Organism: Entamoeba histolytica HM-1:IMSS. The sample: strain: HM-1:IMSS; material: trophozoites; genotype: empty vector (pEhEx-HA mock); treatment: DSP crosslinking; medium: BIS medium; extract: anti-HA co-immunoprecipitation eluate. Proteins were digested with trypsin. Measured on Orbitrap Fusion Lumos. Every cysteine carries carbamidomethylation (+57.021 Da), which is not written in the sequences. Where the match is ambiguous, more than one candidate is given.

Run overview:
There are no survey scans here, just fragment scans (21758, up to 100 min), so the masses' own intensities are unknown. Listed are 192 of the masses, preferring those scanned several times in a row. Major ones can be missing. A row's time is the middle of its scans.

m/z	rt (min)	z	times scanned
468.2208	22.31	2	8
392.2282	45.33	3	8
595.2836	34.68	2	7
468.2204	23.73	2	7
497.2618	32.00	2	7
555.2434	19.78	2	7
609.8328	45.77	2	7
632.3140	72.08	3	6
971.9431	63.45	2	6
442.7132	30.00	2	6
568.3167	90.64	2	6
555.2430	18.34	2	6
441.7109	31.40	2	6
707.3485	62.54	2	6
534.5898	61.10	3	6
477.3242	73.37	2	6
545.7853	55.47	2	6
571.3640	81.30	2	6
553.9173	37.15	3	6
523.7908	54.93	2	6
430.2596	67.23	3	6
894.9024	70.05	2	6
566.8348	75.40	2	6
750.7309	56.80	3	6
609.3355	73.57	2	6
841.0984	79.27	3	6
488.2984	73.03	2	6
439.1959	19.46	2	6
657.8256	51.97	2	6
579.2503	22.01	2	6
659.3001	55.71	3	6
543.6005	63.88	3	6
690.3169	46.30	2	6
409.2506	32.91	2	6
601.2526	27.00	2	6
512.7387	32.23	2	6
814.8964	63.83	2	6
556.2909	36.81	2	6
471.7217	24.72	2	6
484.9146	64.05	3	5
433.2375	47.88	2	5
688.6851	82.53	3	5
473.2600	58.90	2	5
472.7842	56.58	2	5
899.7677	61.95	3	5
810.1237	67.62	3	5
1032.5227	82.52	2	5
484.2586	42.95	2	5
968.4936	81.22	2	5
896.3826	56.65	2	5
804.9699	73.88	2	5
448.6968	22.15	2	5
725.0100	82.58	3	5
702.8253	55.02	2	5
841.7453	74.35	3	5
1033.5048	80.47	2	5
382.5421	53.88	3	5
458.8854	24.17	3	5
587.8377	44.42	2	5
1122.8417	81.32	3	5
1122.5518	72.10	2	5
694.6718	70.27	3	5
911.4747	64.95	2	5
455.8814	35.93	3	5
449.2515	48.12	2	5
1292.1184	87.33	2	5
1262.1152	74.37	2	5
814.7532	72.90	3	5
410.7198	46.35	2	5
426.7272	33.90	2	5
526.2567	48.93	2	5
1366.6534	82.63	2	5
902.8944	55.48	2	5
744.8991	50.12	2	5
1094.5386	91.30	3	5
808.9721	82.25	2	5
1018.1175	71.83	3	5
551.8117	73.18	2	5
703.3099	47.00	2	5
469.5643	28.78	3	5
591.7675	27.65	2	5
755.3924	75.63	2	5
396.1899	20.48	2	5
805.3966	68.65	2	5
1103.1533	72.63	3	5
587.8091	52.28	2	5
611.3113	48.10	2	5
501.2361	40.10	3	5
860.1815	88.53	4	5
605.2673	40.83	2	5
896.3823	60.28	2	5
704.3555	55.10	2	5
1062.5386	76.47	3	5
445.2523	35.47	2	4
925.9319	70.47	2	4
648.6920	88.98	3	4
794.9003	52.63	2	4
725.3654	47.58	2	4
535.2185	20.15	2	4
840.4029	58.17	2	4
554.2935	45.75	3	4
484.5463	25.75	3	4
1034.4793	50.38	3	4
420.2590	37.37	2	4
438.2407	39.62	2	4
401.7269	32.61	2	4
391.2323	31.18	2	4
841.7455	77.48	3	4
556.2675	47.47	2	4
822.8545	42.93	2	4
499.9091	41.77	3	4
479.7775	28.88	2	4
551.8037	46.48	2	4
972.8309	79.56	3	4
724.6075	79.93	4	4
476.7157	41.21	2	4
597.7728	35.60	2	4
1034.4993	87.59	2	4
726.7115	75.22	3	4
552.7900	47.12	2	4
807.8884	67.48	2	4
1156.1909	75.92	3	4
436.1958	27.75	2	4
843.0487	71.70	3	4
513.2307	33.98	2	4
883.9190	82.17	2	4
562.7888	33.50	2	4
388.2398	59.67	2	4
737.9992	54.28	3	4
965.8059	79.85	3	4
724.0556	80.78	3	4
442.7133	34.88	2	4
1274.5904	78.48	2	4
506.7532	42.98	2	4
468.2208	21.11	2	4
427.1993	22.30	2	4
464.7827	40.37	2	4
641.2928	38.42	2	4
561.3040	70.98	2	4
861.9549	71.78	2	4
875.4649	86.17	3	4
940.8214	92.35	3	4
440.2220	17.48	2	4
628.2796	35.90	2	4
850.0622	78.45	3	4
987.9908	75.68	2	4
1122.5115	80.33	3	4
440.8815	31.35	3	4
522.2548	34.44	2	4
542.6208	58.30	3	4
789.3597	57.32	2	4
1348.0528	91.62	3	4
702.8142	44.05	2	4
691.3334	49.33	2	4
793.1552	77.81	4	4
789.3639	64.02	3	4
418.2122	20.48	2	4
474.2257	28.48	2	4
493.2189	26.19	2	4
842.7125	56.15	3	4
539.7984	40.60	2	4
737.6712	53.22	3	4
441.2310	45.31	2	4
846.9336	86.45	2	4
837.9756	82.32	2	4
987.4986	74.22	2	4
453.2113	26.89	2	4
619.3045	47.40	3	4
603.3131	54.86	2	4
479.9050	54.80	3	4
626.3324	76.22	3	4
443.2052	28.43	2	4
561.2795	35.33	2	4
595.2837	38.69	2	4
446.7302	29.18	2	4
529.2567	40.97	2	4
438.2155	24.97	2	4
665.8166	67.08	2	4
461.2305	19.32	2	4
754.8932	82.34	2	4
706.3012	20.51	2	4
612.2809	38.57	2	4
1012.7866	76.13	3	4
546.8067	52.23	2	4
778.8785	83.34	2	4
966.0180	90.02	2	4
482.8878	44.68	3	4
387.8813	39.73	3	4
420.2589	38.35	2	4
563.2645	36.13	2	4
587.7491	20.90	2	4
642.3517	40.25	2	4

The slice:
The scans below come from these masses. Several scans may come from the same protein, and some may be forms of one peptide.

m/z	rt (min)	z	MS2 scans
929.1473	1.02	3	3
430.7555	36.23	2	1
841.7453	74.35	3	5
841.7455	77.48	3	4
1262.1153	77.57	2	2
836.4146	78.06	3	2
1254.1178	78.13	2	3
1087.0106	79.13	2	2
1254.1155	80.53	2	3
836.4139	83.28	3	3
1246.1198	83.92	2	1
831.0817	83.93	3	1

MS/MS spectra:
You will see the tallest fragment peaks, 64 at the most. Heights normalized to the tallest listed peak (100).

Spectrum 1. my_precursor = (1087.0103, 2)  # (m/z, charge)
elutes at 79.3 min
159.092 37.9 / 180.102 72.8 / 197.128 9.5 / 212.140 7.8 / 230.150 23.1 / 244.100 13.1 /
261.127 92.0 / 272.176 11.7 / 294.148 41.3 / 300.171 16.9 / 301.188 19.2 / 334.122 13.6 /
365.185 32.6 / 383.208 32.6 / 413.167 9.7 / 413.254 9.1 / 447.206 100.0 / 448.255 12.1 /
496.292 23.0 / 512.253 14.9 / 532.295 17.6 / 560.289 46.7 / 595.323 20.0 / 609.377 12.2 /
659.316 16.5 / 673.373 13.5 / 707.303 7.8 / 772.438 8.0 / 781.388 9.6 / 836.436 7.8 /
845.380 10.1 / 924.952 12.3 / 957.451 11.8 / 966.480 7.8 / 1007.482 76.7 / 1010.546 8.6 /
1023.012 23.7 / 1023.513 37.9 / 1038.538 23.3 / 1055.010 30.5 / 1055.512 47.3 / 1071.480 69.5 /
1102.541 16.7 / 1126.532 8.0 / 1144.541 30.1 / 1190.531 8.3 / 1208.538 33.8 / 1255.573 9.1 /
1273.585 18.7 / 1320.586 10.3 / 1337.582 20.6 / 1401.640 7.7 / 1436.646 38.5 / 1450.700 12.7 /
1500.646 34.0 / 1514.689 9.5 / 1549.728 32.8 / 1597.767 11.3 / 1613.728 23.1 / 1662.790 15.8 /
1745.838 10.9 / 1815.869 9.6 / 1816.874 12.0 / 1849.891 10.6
Peaks accounted for:
  294.15 y2 +M(+15.99)K
  365.19 y3 +A
  512.25 y4 +F
  659.32 y5 +F
  845.38 y7 +AD
  1071.48 y9 +PE
  1208.54 y10 +H
  1337.58 y11 +E
  1500.65 y12 +Y
  1613.73 y13 +L
  261.13 b2 +IM(+15.99)
  447.21 b3 +W
  560.29 b4 +L
  673.37 b5 +L
  836.44 b6 +Y
  1102.54 b8 +EH
  1514.69 b12
  230.15 y2-CH4SO
  301.19 y3-CH4SO
  448.26 y4-CH4SO
  595.32 y5-CH4SO
  781.39 y7-CH4SO
  1007.48 y9-CH4SO
  1144.54 y10-CH4SO
  1190.53 y10-H2O
  1273.59 y11-CH4SO
  1436.65 y12-CH4SO
  1549.73 y13-CH4SO
  197.13 b2-CH4SO
  383.21 b3-CH4SO
  496.29 b4-CH4SO
  609.38 b5-CH4SO
  772.44 b6-CH4SO
  1038.54 b8-CH4SO
  1450.70 b12-CH4SO
  1597.77 b13-CH4SO
  1815.87 b15-CH4SO
  532.30 a4
  1055.01 p-CH4SO²⁺
  272.18 internal WL-CO
  300.17 internal WL
  334.12 internal M(+15.99)W
  413.17 internal PEAD
  413.25 internal WLL
  707.30 internal PEADFF
  159.09 immonium W
  1055.51 p-CH4SO²⁺ M+1
  1816.87 b15-CH4SO M+1
Top candidate: IM(+15.99)WLLYEHPEADFFAM(+15.99)K (99%)
Source protein: Aldehyde-alcohol dehydrogenase 2 (ADH2, Q24803)

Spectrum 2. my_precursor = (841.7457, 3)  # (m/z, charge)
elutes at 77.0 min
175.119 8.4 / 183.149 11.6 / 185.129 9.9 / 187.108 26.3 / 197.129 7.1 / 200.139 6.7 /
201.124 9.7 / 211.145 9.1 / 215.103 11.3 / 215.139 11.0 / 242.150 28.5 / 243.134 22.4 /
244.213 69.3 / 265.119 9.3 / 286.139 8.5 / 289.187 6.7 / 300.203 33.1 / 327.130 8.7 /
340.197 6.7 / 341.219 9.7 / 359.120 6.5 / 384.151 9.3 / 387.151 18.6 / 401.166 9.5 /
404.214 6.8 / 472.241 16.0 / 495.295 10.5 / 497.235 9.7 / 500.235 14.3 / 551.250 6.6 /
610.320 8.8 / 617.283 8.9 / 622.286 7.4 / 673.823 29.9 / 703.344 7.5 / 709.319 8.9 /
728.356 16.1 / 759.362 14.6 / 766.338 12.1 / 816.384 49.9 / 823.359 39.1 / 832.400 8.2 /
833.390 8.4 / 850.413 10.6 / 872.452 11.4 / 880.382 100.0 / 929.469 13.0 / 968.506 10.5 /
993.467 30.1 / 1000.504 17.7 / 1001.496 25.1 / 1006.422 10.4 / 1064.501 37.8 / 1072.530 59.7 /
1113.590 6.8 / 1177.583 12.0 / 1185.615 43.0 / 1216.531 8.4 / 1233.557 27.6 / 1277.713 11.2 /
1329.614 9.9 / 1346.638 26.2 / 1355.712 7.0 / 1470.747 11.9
Peaks accounted for:
  289.19 y3 +AAK
  404.21 y4 +D
  551.25 y5 +M(+15.99)
  622.29 y6 +A
  709.32 y7 +S
  766.34 y8 +G
  823.36 y9 +G
  880.38 y10 +G
  993.47 y11 +I
  497.24 y11²⁺
  1064.50 y12 +A
  1177.58 y13 +I
  242.15 b3 +GLA
  341.22 b4 +V
  703.34 b7 +M(+15.99)NT
  850.41 b8 +F
  1233.56 b12
  1346.64 b13 +I
  200.14 y2-H2O
  201.12 y2-NH3
  759.36 y9-CH4SO
  816.38 y10-CH4SO
  929.47 y11-CH4SO
  1000.50 y12-CH4SO
  1113.59 y13-CH4SO
  832.40 b8-H2O
  833.39 b8-NH3
  1216.53 b12-NH3
  1329.61 b13-NH3
  327.13 internal PDN
  384.15 internal GPDN
Top candidate: GLAVM(+15.99)NTFGPDNIIAIGGGSAM(+15.99)DAAK (99%)
Source protein: Aldehyde-alcohol dehydrogenase 2 (ADH2, Q24803)

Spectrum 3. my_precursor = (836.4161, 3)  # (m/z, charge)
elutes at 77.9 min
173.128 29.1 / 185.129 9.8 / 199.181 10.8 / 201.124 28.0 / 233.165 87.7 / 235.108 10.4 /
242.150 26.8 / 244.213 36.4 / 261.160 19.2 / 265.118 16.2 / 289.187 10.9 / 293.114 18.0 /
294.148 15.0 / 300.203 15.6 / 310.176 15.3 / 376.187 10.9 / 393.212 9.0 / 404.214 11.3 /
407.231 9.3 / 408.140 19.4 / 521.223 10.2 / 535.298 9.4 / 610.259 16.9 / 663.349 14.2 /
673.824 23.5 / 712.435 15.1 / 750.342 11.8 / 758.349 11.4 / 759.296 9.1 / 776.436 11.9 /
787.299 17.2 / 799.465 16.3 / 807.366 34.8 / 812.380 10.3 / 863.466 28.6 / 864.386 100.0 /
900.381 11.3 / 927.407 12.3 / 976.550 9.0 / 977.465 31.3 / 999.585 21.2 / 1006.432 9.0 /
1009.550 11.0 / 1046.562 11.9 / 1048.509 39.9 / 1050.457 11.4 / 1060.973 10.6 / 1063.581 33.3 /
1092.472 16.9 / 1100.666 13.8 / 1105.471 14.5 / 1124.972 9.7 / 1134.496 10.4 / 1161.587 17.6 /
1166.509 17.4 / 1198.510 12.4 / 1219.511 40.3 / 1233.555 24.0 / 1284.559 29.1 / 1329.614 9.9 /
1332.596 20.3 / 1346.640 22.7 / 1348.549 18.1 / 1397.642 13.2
Compared with scan 2, this peptide measures about 15.99 Da lighter. Recurring here: scan 2's b3, b12, b13, y3 and y4. Moved by the same mass: that scan's y8 to 750.34, y9 to 807.37, y10 to 864.39, y11 to 977.47, y12 to 1048.51.
Peaks accounted for:
  289.19 y3 +AAK
  404.21 y4 +D
  750.34 y8
  807.37 y9 +G
  864.39 y10 +G
  977.47 y11 +I
  1048.51 y12 +A
  1161.59 y13 +I
  242.15 b3 +GLA
  1233.56 b12
  1346.64 b13 +I
  201.12 y2-NH3
  1329.61 b13-NH3
Top candidate: GLAVM(+15.99)NTFGPDNIIAIGGGSAMDAAK (90%)
Source protein: Aldehyde-alcohol dehydrogenase 2 (ADH2, Q24803)

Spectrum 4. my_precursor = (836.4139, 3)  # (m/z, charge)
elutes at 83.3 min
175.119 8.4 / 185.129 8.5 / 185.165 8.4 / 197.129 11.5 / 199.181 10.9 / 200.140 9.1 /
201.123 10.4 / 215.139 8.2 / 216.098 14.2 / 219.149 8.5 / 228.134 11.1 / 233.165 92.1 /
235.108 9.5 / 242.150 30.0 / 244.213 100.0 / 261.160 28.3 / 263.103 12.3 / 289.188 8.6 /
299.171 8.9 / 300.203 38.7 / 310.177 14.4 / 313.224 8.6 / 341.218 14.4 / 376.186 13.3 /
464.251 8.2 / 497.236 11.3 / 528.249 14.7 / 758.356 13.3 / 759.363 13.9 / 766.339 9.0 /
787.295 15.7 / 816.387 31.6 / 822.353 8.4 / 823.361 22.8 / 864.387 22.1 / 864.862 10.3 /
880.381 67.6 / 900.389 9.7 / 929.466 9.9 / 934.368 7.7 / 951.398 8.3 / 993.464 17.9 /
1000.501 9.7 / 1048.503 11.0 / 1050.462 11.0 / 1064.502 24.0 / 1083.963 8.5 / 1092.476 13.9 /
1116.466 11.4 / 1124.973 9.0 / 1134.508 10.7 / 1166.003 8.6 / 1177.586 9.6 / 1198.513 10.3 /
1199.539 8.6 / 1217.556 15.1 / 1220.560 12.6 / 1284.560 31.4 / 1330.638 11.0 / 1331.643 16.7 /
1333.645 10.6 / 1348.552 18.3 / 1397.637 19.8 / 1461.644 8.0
Against scan 2, the neutral mass is about 16.00 Da lighter. Recurring here: scan 2's y3, y8, y9, y10, y11, y11²⁺, y12 and y13. Moved by the same mass: that scan's b12 to 1217.56, b13 to 1330.64.
Peaks accounted for:
  289.19 y3 +AAK
  766.34 y8
  823.36 y9 +G
  880.38 y10 +G
  993.46 y11 +I
  497.24 y11²⁺
  1064.50 y12 +A
  1177.59 y13 +I
  242.15 b3 +GLA
  341.22 b4 +V
  1217.56 b12
  1330.64 b13 +I
  200.14 y2-H2O
  201.12 y2-NH3
  759.36 y9-CH4SO
  816.39 y10-CH4SO
  929.47 y11-CH4SO
  1000.50 y12-CH4SO
  1199.54 b12-H2O
  313.22 a4
  216.10 internal GSA
  228.13 internal IGG
  299.17 internal AIGG
  1331.64 b13 M+1
Top candidate: GLAVMNTFGPDNIIAIGGGSAM(+15.99)DAAK (90%)
Source protein: Aldehyde-alcohol dehydrogenase 2 (ADH2, Q24803)

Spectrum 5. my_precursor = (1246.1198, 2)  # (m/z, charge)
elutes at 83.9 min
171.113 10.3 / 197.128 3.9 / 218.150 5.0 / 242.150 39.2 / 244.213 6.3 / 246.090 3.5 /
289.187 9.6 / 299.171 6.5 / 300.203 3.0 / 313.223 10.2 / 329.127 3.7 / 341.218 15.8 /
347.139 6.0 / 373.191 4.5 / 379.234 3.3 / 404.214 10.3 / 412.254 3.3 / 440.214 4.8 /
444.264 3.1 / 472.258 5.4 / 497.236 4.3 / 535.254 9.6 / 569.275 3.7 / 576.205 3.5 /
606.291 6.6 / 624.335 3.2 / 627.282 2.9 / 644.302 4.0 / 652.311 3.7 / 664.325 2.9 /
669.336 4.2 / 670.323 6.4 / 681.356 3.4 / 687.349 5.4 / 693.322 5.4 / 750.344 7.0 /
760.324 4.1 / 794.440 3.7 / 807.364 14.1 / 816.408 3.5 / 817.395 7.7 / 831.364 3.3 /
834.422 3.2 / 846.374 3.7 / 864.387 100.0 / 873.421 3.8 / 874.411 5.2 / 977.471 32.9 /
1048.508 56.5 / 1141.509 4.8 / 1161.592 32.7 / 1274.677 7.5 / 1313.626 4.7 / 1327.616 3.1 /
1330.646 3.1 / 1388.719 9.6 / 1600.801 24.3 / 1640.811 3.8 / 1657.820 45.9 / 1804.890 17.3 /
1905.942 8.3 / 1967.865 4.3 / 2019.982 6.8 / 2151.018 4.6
Against scan 4, the neutral mass is about 15.99 Da lighter. Recurring here: scan 4's b3, b4, b13 and y3. Moved by the same mass: scan 4's y8 to 750.34, y9 to 807.36, y10 to 864.39, y11 to 977.47, y12 to 1048.51.
Peaks accounted for:
  218.15 y2 +AK
  289.19 y3 +A
  404.21 y4 +D
  535.25 y5 +M
  606.29 y6 +A
  693.32 y7 +S
  750.34 y8 +G
  807.36 y9 +G
  864.39 y10 +G
  977.47 y11 +I
  1048.51 y12 +A
  1161.59 y13 +I
  1274.68 y14 +I
  1388.72 y15 +N
  1600.80 y17 +PD
  1657.82 y18 +G
  1804.89 y19 +F
  1905.94 y20 +T
  2019.98 y21 +N
  2151.02 y22 +M
  171.11 b2 +GL
  242.15 b3 +A
  341.22 b4 +V
  472.26 b5 +M
  687.35 b7 +NT
  834.42 b8 +F
  1330.65 b13
  846.37 y10-H2O
  569.28 b6-NH3
  669.34 b7-H2O
  670.32 b7-NH3
  816.41 b8-H2O
  817.40 b8-NH3
  873.42 b9-H2O
  874.41 b9-NH3
  1313.63 b13-NH3
  313.22 a4
  444.26 a5
  246.09 internal MN
  329.13 internal MNT-H2O
  347.14 internal MNT
  440.21 internal PDNI
  624.34 internal PDNIIA
Top candidate: GLAVMNTFGPDNIIAIGGGSAMDAAK (99%)
Source protein: Aldehyde-alcohol dehydrogenase 2 (ADH2, Q24803)
Probable second peptide in the scan: QAVIIGYFSDASVSAGQNSDATYK/2 at m/z 1246.60, with b3 299.17, b4 412.25, y11 1141.51, y13 1327.62, y19 1967.87

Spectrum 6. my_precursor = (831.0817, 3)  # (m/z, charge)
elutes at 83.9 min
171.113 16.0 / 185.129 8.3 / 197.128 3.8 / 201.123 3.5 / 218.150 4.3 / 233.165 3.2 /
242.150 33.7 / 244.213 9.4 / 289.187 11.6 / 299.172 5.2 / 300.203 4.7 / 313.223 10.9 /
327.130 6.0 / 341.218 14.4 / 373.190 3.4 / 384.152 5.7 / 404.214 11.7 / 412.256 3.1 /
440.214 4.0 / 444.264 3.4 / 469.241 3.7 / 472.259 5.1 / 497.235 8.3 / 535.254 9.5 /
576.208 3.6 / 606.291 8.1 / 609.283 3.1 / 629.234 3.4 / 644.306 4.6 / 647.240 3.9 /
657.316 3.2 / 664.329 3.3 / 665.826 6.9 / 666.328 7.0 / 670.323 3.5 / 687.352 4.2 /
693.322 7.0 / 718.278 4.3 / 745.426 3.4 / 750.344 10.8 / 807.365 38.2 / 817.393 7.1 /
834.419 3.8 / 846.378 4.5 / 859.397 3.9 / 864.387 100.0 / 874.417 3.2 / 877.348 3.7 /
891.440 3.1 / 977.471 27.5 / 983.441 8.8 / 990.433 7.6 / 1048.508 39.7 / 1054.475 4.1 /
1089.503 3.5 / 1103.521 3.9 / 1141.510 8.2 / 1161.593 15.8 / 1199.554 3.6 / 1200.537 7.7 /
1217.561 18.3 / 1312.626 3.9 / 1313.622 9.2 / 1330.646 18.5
Same neutral mass as scan 5, in a different charge state and at about the same time. Recurring here: that scan's y6, y7, y8, y9, y10, y11, y12 and y13.
Peaks accounted for:
  218.15 y2 +AK
  289.19 y3 +A
  404.21 y4 +D
  535.25 y5 +M
  606.29 y6 +A
  693.32 y7 +S
  750.34 y8 +G
  807.37 y9 +G
  864.39 y10 +G
  977.47 y11 +I
  1048.51 y12 +A
  1161.59 y13 +I
  171.11 b2 +GL
  242.15 b3 +A
  341.22 b4 +V
  472.26 b5 +M
  687.35 b7 +NT
  834.42 b8 +F
  891.44 b9 +G
  1103.52 b11 +PD
  1217.56 b12 +N
  1330.65 b13 +I
  201.12 y2-NH3
  846.38 y10-H2O
  670.32 b7-NH3
  817.39 b8-NH3
  874.42 b9-NH3
  1199.55 b12-H2O
  1200.54 b12-NH3
  1312.63 b13-H2O
  1313.62 b13-NH3
  313.22 a4
  444.26 a5
  185.13 internal LA
  299.17 internal AIGG
  327.13 internal PDN
  384.15 internal GPDN
  412.26 internal NIIA
  440.21 internal PDNI
Top candidate: GLAVMNTFGPDNIIAIGGGSAMDAAK (99%)
Source protein: Aldehyde-alcohol dehydrogenase 2 (ADH2, Q24803)

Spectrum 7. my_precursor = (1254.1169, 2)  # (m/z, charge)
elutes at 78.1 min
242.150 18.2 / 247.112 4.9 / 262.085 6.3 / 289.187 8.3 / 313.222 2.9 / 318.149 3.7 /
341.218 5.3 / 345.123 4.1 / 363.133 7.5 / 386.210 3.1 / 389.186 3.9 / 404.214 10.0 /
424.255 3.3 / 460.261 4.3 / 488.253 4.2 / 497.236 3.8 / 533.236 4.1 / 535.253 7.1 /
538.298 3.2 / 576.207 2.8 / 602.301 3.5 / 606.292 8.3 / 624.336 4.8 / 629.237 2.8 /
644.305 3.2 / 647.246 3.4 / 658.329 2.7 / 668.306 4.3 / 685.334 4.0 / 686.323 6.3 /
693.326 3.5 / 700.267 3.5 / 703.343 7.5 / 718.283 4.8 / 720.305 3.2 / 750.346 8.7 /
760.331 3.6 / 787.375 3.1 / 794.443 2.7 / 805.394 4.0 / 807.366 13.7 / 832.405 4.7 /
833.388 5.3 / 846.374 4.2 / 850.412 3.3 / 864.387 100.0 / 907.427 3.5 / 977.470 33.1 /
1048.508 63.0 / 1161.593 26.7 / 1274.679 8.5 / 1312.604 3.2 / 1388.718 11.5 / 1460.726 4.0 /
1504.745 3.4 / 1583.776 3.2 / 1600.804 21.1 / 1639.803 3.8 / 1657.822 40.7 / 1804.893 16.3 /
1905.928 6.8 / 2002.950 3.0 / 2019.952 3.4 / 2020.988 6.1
Same neutral mass as scan 4, at another charge, but 5 min earlier. A modification may sit on another residue here, which would move the fragments between the two sites. Recurring here: scan 4's b3, b4 and y3.
Peaks accounted for:
  289.19 y3 +AAK
  404.21 y4 +D
  535.25 y5 +M
  606.29 y6 +A
  693.33 y7 +S
  750.35 y8 +G
  807.37 y9 +G
  864.39 y10 +G
  977.47 y11 +I
  1048.51 y12 +A
  1161.59 y13 +I
  1274.68 y14 +I
  1388.72 y15 +N
  1600.80 y17 +PD
  1657.82 y18 +G
  1804.89 y19 +F
  1905.93 y20 +T
  242.15 b3 +GLA
  341.22 b4 +V
  488.25 b5 +M(+15.99)
  602.30 b6 +N
  703.34 b7 +T
  850.41 b8 +F
  907.43 b9 +G
  846.37 y10-H2O
  1583.78 y17-NH3
  1639.80 y18-H2O
  2002.95 y21-NH3
  424.26 b5-CH4SO
  538.30 b6-CH4SO
  685.33 b7-H2O
  686.32 b7-NH3
  832.41 b8-H2O
  833.39 b8-NH3
  313.22 a4
  460.26 a5
  247.11 internal VM(+15.99)
  262.09 internal M(+15.99)N
  318.15 internal AVM(+15.99)
  345.12 internal M(+15.99)NT-H2O
  363.13 internal M(+15.99)NT
  624.34 internal PDNIIA
Top candidate: GLAVM(+15.99)NTFGPDNIIAIGGGSAMDAAK (99%)
Source protein: Aldehyde-alcohol dehydrogenase 2 (ADH2, Q24803)

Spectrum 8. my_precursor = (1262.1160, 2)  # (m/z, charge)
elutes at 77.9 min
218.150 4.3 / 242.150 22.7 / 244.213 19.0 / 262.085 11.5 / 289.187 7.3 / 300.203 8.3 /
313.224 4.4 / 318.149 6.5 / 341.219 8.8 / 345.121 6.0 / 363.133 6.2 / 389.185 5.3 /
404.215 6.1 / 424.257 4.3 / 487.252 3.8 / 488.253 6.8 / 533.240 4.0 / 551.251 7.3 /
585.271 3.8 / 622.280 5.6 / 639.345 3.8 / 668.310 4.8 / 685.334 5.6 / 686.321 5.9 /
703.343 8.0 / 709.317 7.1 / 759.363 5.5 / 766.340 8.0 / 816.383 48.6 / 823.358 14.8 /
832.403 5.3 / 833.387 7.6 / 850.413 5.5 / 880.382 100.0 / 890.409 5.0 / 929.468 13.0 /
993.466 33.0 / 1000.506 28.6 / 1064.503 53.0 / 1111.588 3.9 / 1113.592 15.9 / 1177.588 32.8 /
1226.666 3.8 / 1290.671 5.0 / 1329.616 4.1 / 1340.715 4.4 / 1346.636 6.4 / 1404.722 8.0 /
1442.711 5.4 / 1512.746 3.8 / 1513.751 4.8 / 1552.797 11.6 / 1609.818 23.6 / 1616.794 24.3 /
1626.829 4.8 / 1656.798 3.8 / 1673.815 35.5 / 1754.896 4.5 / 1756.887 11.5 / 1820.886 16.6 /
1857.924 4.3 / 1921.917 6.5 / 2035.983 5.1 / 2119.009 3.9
The same neutral mass as scan 2, in a different charge state. Recurring here: that scan's y5, y7, y8, y9, y10, y11, y12 and y13.
Peaks accounted for:
  218.15 y2 +AK
  289.19 y3 +A
  404.22 y4 +D
  551.25 y5 +M(+15.99)
  709.32 y7 +SA
  766.34 y8 +G
  823.36 y9 +G
  880.38 y10 +G
  993.47 y11 +I
  1064.50 y12 +A
  1177.59 y13 +I
  1290.67 y14 +I
  1404.72 y15 +N
  1616.79 y17 +PD
  1673.82 y18 +G
  1820.89 y19 +F
  1921.92 y20 +T
  2035.98 y21 +N
  242.15 b3 +GLA
  341.22 b4 +V
  488.25 b5 +M(+15.99)
  703.34 b7 +NT
  850.41 b8 +F
  1346.64 b13
  487.25 y5-CH4SO
  533.24 y5-H2O
  759.36 y9-CH4SO
  816.38 y10-CH4SO
  929.47 y11-CH4SO
  1000.51 y12-CH4SO
  1113.59 y13-CH4SO
  1226.67 y14-CH4SO
  1340.72 y15-CH4SO
  1552.80 y17-CH4SO
  1609.82 y18-CH4SO
  1656.80 y18-NH3
  1756.89 y19-CH4SO
  1857.92 y20-CH4SO
  2119.01 y22-CH4SO
  424.26 b5-CH4SO
  585.27 b6-NH3
  639.35 b7-CH4SO
  685.33 b7-H2O
  686.32 b7-NH3
  832.40 b8-H2O
  833.39 b8-NH3
  890.41 b9-NH3
  1329.62 b13-NH3
  1442.71 b14-NH3
  1512.75 b15-H2O
  1626.83 b16-NH3
  313.22 a4
  262.09 internal M(+15.99)N
  318.15 internal AVM(+15.99)
  345.12 internal M(+15.99)NT-H2O
  363.13 internal M(+15.99)NT
  1513.75 b15-H2O M+1
Top candidate: GLAVM(+15.99)NTFGPDNIIAIGGGSAM(+15.99)DAAK (99%)
Source protein: Aldehyde-alcohol dehydrogenase 2 (ADH2, Q24803)

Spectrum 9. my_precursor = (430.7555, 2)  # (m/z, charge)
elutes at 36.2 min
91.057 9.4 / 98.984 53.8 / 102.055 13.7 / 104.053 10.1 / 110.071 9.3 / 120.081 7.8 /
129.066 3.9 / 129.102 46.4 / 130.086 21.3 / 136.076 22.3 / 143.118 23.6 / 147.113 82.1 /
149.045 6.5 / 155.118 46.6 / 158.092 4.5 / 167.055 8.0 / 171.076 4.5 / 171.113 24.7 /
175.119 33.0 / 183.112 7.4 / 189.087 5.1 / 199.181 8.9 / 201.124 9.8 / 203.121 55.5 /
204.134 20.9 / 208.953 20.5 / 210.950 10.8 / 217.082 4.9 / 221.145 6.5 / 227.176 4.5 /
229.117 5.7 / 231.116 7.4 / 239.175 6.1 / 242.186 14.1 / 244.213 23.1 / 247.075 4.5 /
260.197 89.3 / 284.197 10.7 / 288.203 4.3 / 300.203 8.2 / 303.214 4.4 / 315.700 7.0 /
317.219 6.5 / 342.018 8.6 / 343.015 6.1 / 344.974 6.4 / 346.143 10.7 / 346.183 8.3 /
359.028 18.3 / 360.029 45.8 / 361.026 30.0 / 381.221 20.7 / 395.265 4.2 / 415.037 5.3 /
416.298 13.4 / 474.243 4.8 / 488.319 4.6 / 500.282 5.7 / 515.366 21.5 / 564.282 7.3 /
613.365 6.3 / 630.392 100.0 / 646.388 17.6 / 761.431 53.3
Peaks accounted for:
  175.12 y1 +R
  303.21 y2 +K
  416.30 y3 +L
  515.37 y4 +V
  630.39 y5 +D
  315.70 y5²⁺
  761.43 y6 +M
  381.22 y6²⁺
  231.12 b2 +VM
  346.14 b3 +D
  158.09 y1-NH3
  613.37 y5-NH3
  203.12 a2
  104.05 immonium M
Top candidate: VMDVLKR (99%)
Source protein: Aldehyde-alcohol dehydrogenase 2 (ADH2, Q24803)

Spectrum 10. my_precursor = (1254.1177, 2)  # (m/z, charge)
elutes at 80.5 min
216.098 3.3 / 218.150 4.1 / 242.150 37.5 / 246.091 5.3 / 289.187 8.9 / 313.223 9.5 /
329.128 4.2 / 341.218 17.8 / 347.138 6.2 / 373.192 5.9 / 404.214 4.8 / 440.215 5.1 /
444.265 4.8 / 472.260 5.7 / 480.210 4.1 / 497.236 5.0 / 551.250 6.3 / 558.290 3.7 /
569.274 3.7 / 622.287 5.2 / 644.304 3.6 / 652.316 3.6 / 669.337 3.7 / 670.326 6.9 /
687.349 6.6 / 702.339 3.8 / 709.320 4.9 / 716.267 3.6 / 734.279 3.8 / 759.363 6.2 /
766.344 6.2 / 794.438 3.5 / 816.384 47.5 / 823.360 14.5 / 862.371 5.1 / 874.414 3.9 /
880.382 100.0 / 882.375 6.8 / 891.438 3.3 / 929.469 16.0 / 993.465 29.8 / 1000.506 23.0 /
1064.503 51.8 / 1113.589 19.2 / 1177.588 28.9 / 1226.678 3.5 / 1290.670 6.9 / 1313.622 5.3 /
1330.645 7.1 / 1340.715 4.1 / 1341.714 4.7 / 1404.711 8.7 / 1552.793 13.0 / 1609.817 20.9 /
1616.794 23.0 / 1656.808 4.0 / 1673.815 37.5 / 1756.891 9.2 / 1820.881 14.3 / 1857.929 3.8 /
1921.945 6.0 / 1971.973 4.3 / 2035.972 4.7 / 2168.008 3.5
The same neutral mass as scan 4, in a different charge state, but 3 min earlier. Shared peaks include scan 4's b13, y3, y8, y9, y10, y11, y12 and y13.
Peaks accounted for:
  218.15 y2 +AK
  289.19 y3 +A
  404.21 y4 +D
  551.25 y5 +M(+15.99)
  622.29 y6 +A
  709.32 y7 +S
  766.34 y8 +G
  823.36 y9 +G
  880.38 y10 +G
  993.47 y11 +I
  1064.50 y12 +A
  1177.59 y13 +I
  1290.67 y14 +I
  1404.71 y15 +N
  1616.79 y17 +PD
  1673.82 y18 +G
  1820.88 y19 +F
  1921.95 y20 +T
  2035.97 y21 +N
  242.15 b3 +GLA
  341.22 b4 +V
  472.26 b5 +M
  687.35 b7 +NT
  891.44 b9 +FG
  1330.65 b13
  558.29 y6-CH4SO
  702.34 y8-CH4SO
  759.36 y9-CH4SO
  816.38 y10-CH4SO
  862.37 y10-H2O
  929.47 y11-CH4SO
  1000.51 y12-CH4SO
  1113.59 y13-CH4SO
  1226.68 y14-CH4SO
  1340.72 y15-CH4SO
  1552.79 y17-CH4SO
  1609.82 y18-CH4SO
  1756.89 y19-CH4SO
  1857.93 y20-CH4SO
  1971.97 y21-CH4SO
  569.27 b6-NH3
  669.34 b7-H2O
  670.33 b7-NH3
  874.41 b9-NH3
  1313.62 b13-NH3
  313.22 a4
  444.27 a5
  216.10 internal NT
  246.09 internal MN
  329.13 internal MNT-H2O
  347.14 internal MNT
  440.22 internal PDNI
  1341.71 y15-CH4SO M+1
Top candidate: GLAVMNTFGPDNIIAIGGGSAM(+15.99)DAAK (99%)
Source protein: Aldehyde-alcohol dehydrogenase 2 (ADH2, Q24803)

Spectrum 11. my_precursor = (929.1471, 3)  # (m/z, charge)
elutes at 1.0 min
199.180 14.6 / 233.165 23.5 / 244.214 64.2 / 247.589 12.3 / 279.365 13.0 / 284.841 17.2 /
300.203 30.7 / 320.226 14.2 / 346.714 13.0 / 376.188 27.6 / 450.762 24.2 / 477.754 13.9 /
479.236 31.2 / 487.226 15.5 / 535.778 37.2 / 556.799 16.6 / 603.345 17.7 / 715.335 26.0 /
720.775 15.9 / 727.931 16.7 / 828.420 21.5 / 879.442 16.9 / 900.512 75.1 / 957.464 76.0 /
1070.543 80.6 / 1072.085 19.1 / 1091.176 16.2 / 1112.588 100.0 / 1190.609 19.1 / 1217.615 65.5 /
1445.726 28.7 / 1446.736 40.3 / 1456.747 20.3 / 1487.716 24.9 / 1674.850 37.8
Peaks accounted for:
  603.35 y5
  900.51 y8 +PSI
  450.76 y8²⁺
  1112.59 y10 +PD
  556.80 y10²⁺
  487.23 b4
  715.34 b6 +VE
  828.42 b7 +I
  957.46 b8 +E
  479.24 b8²⁺
  1070.54 b9 +I
  535.78 b9²⁺
  1217.62 b10 +F
  1445.73 b12 +ID
  376.19 internal FID
  1446.74 b12 M+1
Top candidate: RSNEVEIEIFIDVEPDPSIQTVQK (90%)
Source protein: Aldehyde-alcohol dehydrogenase 2 (ADH2, Q24803)

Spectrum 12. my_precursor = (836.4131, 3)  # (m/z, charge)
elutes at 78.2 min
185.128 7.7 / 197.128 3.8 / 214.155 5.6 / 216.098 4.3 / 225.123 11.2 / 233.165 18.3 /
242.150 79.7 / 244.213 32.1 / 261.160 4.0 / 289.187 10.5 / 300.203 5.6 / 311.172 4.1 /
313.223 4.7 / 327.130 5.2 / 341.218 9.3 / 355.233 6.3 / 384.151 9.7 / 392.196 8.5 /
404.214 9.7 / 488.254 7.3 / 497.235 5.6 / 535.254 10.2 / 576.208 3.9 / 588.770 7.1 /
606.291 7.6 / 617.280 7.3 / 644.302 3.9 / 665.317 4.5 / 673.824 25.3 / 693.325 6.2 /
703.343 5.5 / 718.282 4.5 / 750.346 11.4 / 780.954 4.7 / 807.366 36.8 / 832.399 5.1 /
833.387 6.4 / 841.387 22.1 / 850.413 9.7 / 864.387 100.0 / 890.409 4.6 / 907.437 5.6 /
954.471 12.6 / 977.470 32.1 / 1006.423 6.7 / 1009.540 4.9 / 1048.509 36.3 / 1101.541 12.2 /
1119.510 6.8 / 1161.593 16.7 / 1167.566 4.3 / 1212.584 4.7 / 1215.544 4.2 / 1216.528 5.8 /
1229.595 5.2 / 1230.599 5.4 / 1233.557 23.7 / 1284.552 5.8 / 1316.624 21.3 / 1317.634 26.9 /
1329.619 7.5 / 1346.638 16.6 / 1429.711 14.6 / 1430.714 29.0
Same neutral mass as scan 7, in a different charge state and at about the same time. The peaks in common include that scan's y6, y7, y8, y9, y10, y11, y12 and y13.
Peaks accounted for:
  289.19 y3 +AAK
  404.21 y4 +D
  535.25 y5 +M
  606.29 y6 +A
  693.33 y7 +S
  750.35 y8 +G
  807.37 y9 +G
  864.39 y10 +G
  977.47 y11 +I
  1048.51 y12 +A
  1161.59 y13 +I
  242.15 b3 +GLA
  341.22 b4 +V
  488.25 b5 +M(+15.99)
  703.34 b7 +NT
  850.41 b8 +F
  907.44 b9 +G
  1119.51 b11 +PD
  1233.56 b12 +N
  1346.64 b13 +I
  832.40 b8-H2O
  833.39 b8-NH3
  890.41 b9-NH3
  1215.54 b12-H2O
  1216.53 b12-NH3
  1329.62 b13-NH3
  214.16 a3
  313.22 a4
  185.13 internal LA
  216.10 internal NT
  327.13 internal PDN
  355.23 internal IAIG
  384.15 internal GPDN
Top candidate: GLAVM(+15.99)NTFGPDNIIAIGGGSAMDAAK (99%)
Source protein: Aldehyde-alcohol dehydrogenase 2 (ADH2, Q24803)

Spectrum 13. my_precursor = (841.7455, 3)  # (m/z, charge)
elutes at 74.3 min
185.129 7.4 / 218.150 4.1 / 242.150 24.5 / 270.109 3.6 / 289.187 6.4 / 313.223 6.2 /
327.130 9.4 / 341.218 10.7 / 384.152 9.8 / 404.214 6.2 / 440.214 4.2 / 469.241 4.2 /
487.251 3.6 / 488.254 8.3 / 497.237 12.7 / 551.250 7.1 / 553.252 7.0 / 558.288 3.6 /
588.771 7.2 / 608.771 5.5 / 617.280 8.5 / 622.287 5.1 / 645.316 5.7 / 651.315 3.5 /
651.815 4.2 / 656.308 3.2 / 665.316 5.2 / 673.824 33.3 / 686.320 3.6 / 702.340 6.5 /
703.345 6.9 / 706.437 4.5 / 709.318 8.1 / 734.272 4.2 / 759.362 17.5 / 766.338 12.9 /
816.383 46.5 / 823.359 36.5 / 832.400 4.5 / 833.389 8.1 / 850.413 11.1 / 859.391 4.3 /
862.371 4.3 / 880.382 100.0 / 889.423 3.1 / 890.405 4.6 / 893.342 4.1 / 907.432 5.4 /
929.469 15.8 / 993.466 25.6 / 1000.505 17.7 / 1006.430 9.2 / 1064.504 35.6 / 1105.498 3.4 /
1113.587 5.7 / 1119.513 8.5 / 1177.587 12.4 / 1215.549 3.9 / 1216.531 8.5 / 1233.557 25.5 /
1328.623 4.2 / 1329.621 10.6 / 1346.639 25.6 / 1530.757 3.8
Same precursor as scan 2, but 3 min earlier. Recurring here: that scan's y7, y8, y9, y10, y11, y11²⁺, y12 and y13.
Peaks accounted for:
  218.15 y2 +AK
  289.19 y3 +A
  404.21 y4 +D
  551.25 y5 +M(+15.99)
  622.29 y6 +A
  709.32 y7 +S
  766.34 y8 +G
  823.36 y9 +G
  880.38 y10 +G
  993.47 y11 +I
  497.24 y11²⁺
  1064.50 y12 +A
  1177.59 y13 +I
  242.15 b3 +GLA
  341.22 b4 +V
  488.25 b5 +M(+15.99)
  703.35 b7 +NT
  850.41 b8 +F
  907.43 b9 +G
  1119.51 b11 +PD
  1233.56 b12 +N
  1346.64 b13 +I
  1530.76 b15 +IA
  487.25 y5-CH4SO
  558.29 y6-CH4SO
  645.32 y7-CH4SO
  702.34 y8-CH4SO
  759.36 y9-CH4SO
  816.38 y10-CH4SO
  862.37 y10-H2O
  929.47 y11-CH4SO
  1000.51 y12-CH4SO
  1113.59 y13-CH4SO
  686.32 b7-NH3
  832.40 b8-H2O
  833.39 b8-NH3
  889.42 b9-H2O
  890.41 b9-NH3
  1215.55 b12-H2O
  1216.53 b12-NH3
  1328.62 b13-H2O
  1329.62 b13-NH3
  313.22 a4
  185.13 internal LA
  270.11 internal GPD
  327.13 internal PDN
  384.15 internal GPDN
  440.21 internal PDNI
Top candidate: GLAVM(+15.99)NTFGPDNIIAIGGGSAM(+15.99)DAAK (99%)
Source protein: Aldehyde-alcohol dehydrogenase 2 (ADH2, Q24803)

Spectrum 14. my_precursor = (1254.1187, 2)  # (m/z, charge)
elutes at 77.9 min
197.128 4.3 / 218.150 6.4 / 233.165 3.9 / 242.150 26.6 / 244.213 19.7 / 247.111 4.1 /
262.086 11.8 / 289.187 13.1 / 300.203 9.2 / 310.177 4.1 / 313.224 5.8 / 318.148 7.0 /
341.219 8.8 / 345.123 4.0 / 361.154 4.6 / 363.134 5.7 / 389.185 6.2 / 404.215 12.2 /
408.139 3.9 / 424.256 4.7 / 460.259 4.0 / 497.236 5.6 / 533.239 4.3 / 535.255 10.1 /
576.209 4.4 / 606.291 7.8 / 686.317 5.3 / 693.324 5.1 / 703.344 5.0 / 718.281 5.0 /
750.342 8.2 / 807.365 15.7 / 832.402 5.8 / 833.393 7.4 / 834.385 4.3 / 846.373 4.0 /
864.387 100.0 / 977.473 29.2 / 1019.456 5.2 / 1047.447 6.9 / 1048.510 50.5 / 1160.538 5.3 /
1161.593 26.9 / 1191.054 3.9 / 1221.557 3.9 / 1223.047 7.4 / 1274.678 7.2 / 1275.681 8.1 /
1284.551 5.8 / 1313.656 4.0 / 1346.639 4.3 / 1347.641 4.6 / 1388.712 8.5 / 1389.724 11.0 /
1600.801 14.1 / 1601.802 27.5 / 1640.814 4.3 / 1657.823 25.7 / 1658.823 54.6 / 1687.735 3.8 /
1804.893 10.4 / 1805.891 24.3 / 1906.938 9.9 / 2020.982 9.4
The same precursor as scan 10, but 3 min earlier. A modification may sit on another residue here, which would move the fragments between the two sites. Shared peaks include scan 10's b3, b4, y2, y3 and y4.
Peaks accounted for:
  218.15 y2 +AK
  289.19 y3 +A
  404.22 y4 +D
  535.26 y5 +M
  606.29 y6 +A
  693.32 y7 +S
  750.34 y8 +G
  807.37 y9 +G
  864.39 y10 +G
  977.47 y11 +I
  1048.51 y12 +A
  1161.59 y13 +I
  1274.68 y14 +I
  1388.71 y15 +N
  1600.80 y17 +PD
  1657.82 y18 +G
  1804.89 y19 +F
  242.15 b3 +GLA
  341.22 b4 +V
  703.34 b7 +M(+15.99)NT
  1346.64 b13
  846.37 y10-H2O
  424.26 b5-CH4SO
  686.32 b7-NH3
  832.40 b8-H2O
  833.39 b8-NH3
  313.22 a4
  247.11 internal VM(+15.99)
  262.09 internal M(+15.99)N
  318.15 internal AVM(+15.99)
  345.12 internal M(+15.99)NT-H2O
  361.15 internal VM(+15.99)N
  363.13 internal M(+15.99)NT
  1275.68 y14 M+1
  1347.64 b13 M+1
  1389.72 y15 M+1
Top candidate: GLAVM(+15.99)NTFGPDNIIAIGGGSAMDAAK (99%)
Source protein: Aldehyde-alcohol dehydrogenase 2 (ADH2, Q24803)

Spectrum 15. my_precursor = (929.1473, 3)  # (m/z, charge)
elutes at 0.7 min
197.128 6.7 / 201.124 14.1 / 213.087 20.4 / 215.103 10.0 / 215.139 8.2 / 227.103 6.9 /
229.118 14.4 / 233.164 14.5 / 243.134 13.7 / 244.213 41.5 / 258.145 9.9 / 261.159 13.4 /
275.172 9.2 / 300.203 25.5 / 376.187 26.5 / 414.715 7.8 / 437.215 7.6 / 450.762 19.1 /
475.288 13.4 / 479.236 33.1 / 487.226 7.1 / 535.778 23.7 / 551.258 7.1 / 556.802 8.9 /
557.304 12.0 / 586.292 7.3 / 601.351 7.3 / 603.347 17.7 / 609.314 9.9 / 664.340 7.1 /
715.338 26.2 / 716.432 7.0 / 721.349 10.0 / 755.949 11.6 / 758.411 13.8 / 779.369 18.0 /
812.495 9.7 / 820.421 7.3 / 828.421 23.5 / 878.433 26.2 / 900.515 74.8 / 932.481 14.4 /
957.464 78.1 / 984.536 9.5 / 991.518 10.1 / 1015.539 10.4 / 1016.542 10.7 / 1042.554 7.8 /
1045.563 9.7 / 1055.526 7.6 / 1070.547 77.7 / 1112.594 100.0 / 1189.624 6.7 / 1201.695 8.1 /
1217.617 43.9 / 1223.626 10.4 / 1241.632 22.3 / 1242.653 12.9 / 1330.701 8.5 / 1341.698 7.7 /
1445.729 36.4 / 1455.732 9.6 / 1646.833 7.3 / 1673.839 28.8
Same precursor as scan 11 and at about the same time. Recurring here: scan 11's b9²⁺, b10, b12, y5, y8, y8²⁺, y10 and y10²⁺.
Peaks accounted for:
  275.17 y2 +QK
  475.29 y4 +TV
  603.35 y5 +Q
  716.43 y6 +I
  900.52 y8 +PS
  450.76 y8²⁺
  1015.54 y9 +D
  1112.59 y10 +P
  556.80 y10²⁺
  1241.63 y11 +E
  1455.73 y13 +DV
  487.23 b4
  586.29 b5 +V
  715.34 b6 +E
  828.42 b7 +I
  414.72 b7²⁺
  957.46 b8 +E
  479.24 b8²⁺
  1070.55 b9 +I
  535.78 b9²⁺
  1217.62 b10 +F
  609.31 b10²⁺
  1330.70 b11 +I
  1445.73 b12 +D
  1673.84 b14 +VE
  258.15 y2-NH3
  1223.63 y11-H2O
  1042.55 a9
  1189.62 a10
  201.12 internal SI
  213.09 internal PD
  215.10 internal DV
  215.14 internal EI-CO
  227.10 internal EP
  229.12 internal EV
  233.16 internal IF-CO
  243.13 internal EI
  261.16 internal IF
  376.19 internal FID
  557.30 y10²⁺ M+1
  1016.54 y9 M+1
Top candidate: RSNEVEIEIFIDVEPDPSIQTVQK (99%)
Source protein: Aldehyde-alcohol dehydrogenase 2 (ADH2, Q24803)

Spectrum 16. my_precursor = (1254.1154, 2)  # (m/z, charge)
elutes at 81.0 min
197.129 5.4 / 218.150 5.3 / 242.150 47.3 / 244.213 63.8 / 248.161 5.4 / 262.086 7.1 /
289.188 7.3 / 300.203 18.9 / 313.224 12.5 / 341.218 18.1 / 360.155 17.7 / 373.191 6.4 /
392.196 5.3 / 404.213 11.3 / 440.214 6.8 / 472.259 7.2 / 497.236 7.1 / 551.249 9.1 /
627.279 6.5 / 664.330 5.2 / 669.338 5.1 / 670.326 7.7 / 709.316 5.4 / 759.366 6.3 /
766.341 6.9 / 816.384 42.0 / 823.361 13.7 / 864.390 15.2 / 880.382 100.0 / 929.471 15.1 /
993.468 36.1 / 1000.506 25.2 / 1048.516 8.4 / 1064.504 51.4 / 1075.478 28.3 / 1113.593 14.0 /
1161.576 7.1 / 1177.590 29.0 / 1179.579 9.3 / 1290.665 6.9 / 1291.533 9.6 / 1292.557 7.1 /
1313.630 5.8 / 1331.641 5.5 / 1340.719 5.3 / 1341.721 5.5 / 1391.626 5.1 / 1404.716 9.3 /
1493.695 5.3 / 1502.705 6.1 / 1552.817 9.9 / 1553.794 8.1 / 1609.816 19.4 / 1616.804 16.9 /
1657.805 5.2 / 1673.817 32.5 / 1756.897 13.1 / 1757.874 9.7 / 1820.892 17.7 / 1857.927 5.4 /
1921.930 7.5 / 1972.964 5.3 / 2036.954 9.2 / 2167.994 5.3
Same neutral mass as scan 12, at another charge, but 3 min later. A modification may sit on another residue here, which would move the fragments between the two sites. Shared peaks include scan 12's b3, b4, y3 and y4.
Peaks accounted for:
  218.15 y2 +AK
  289.19 y3 +A
  404.21 y4 +D
  551.25 y5 +M(+15.99)
  709.32 y7 +SA
  766.34 y8 +G
  823.36 y9 +G
  880.38 y10 +G
  993.47 y11 +I
  1064.50 y12 +A
  1177.59 y13 +I
  1290.67 y14 +I
  1404.72 y15 +N
  1616.80 y17 +PD
  1673.82 y18 +G
  1820.89 y19 +F
  1921.93 y20 +T
  242.15 b3 +GLA
  341.22 b4 +V
  472.26 b5 +M
  759.37 y9-CH4SO
  816.38 y10-CH4SO
  929.47 y11-CH4SO
  1000.51 y12-CH4SO
  1113.59 y13-CH4SO
  1340.72 y15-CH4SO
  1502.71 y16-NH3
  1609.82 y18-CH4SO
  1756.90 y19-CH4SO
  1857.93 y20-CH4SO
  669.34 b7-H2O
  670.33 b7-NH3
  1313.63 b13-NH3
  313.22 a4
  440.21 internal PDNI
  1341.72 y15-CH4SO M+1
Top candidate: GLAVMNTFGPDNIIAIGGGSAM(+15.99)DAAK (99%)
Source protein: Aldehyde-alcohol dehydrogenase 2 (ADH2, Q24803)

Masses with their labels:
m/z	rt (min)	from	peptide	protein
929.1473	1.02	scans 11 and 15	RSNEVEIEIFIDVEPDPSIQTVQK	ADH2
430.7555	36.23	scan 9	VMDVLKR	ADH2
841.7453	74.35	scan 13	GLAVM(+15.99)NTFGPDNIIAIGGGSAM(+15.99)DAAK	ADH2
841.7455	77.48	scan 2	GLAVM(+15.99)NTFGPDNIIAIGGGSAM(+15.99)DAAK	ADH2
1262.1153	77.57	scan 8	GLAVM(+15.99)NTFGPDNIIAIGGGSAM(+15.99)DAAK	ADH2
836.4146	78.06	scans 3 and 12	GLAVM(+15.99)NTFGPDNIIAIGGGSAMDAAK	ADH2
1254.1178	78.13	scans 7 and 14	GLAVM(+15.99)NTFGPDNIIAIGGGSAMDAAK	ADH2
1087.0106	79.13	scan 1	IM(+15.99)WLLYEHPEADFFAM(+15.99)K	ADH2
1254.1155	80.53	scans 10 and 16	GLAVMNTFGPDNIIAIGGGSAM(+15.99)DAAK	ADH2
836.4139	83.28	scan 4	GLAVMNTFGPDNIIAIGGGSAM(+15.99)DAAK	ADH2
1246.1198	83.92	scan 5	GLAVMNTFGPDNIIAIGGGSAMDAAK	ADH2
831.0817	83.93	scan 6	GLAVMNTFGPDNIIAIGGGSAMDAAK	ADH2

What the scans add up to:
- Scans 1, 2, 3, 4, 5, 6, 7, 8, 9, 10, 11, 12, 13, 14, 15 and 16: 4 peptides of Aldehyde-alcohol dehydrogenase 2 (ADH2, Q24803). These scans cover residues 507-580 of its 870 residues.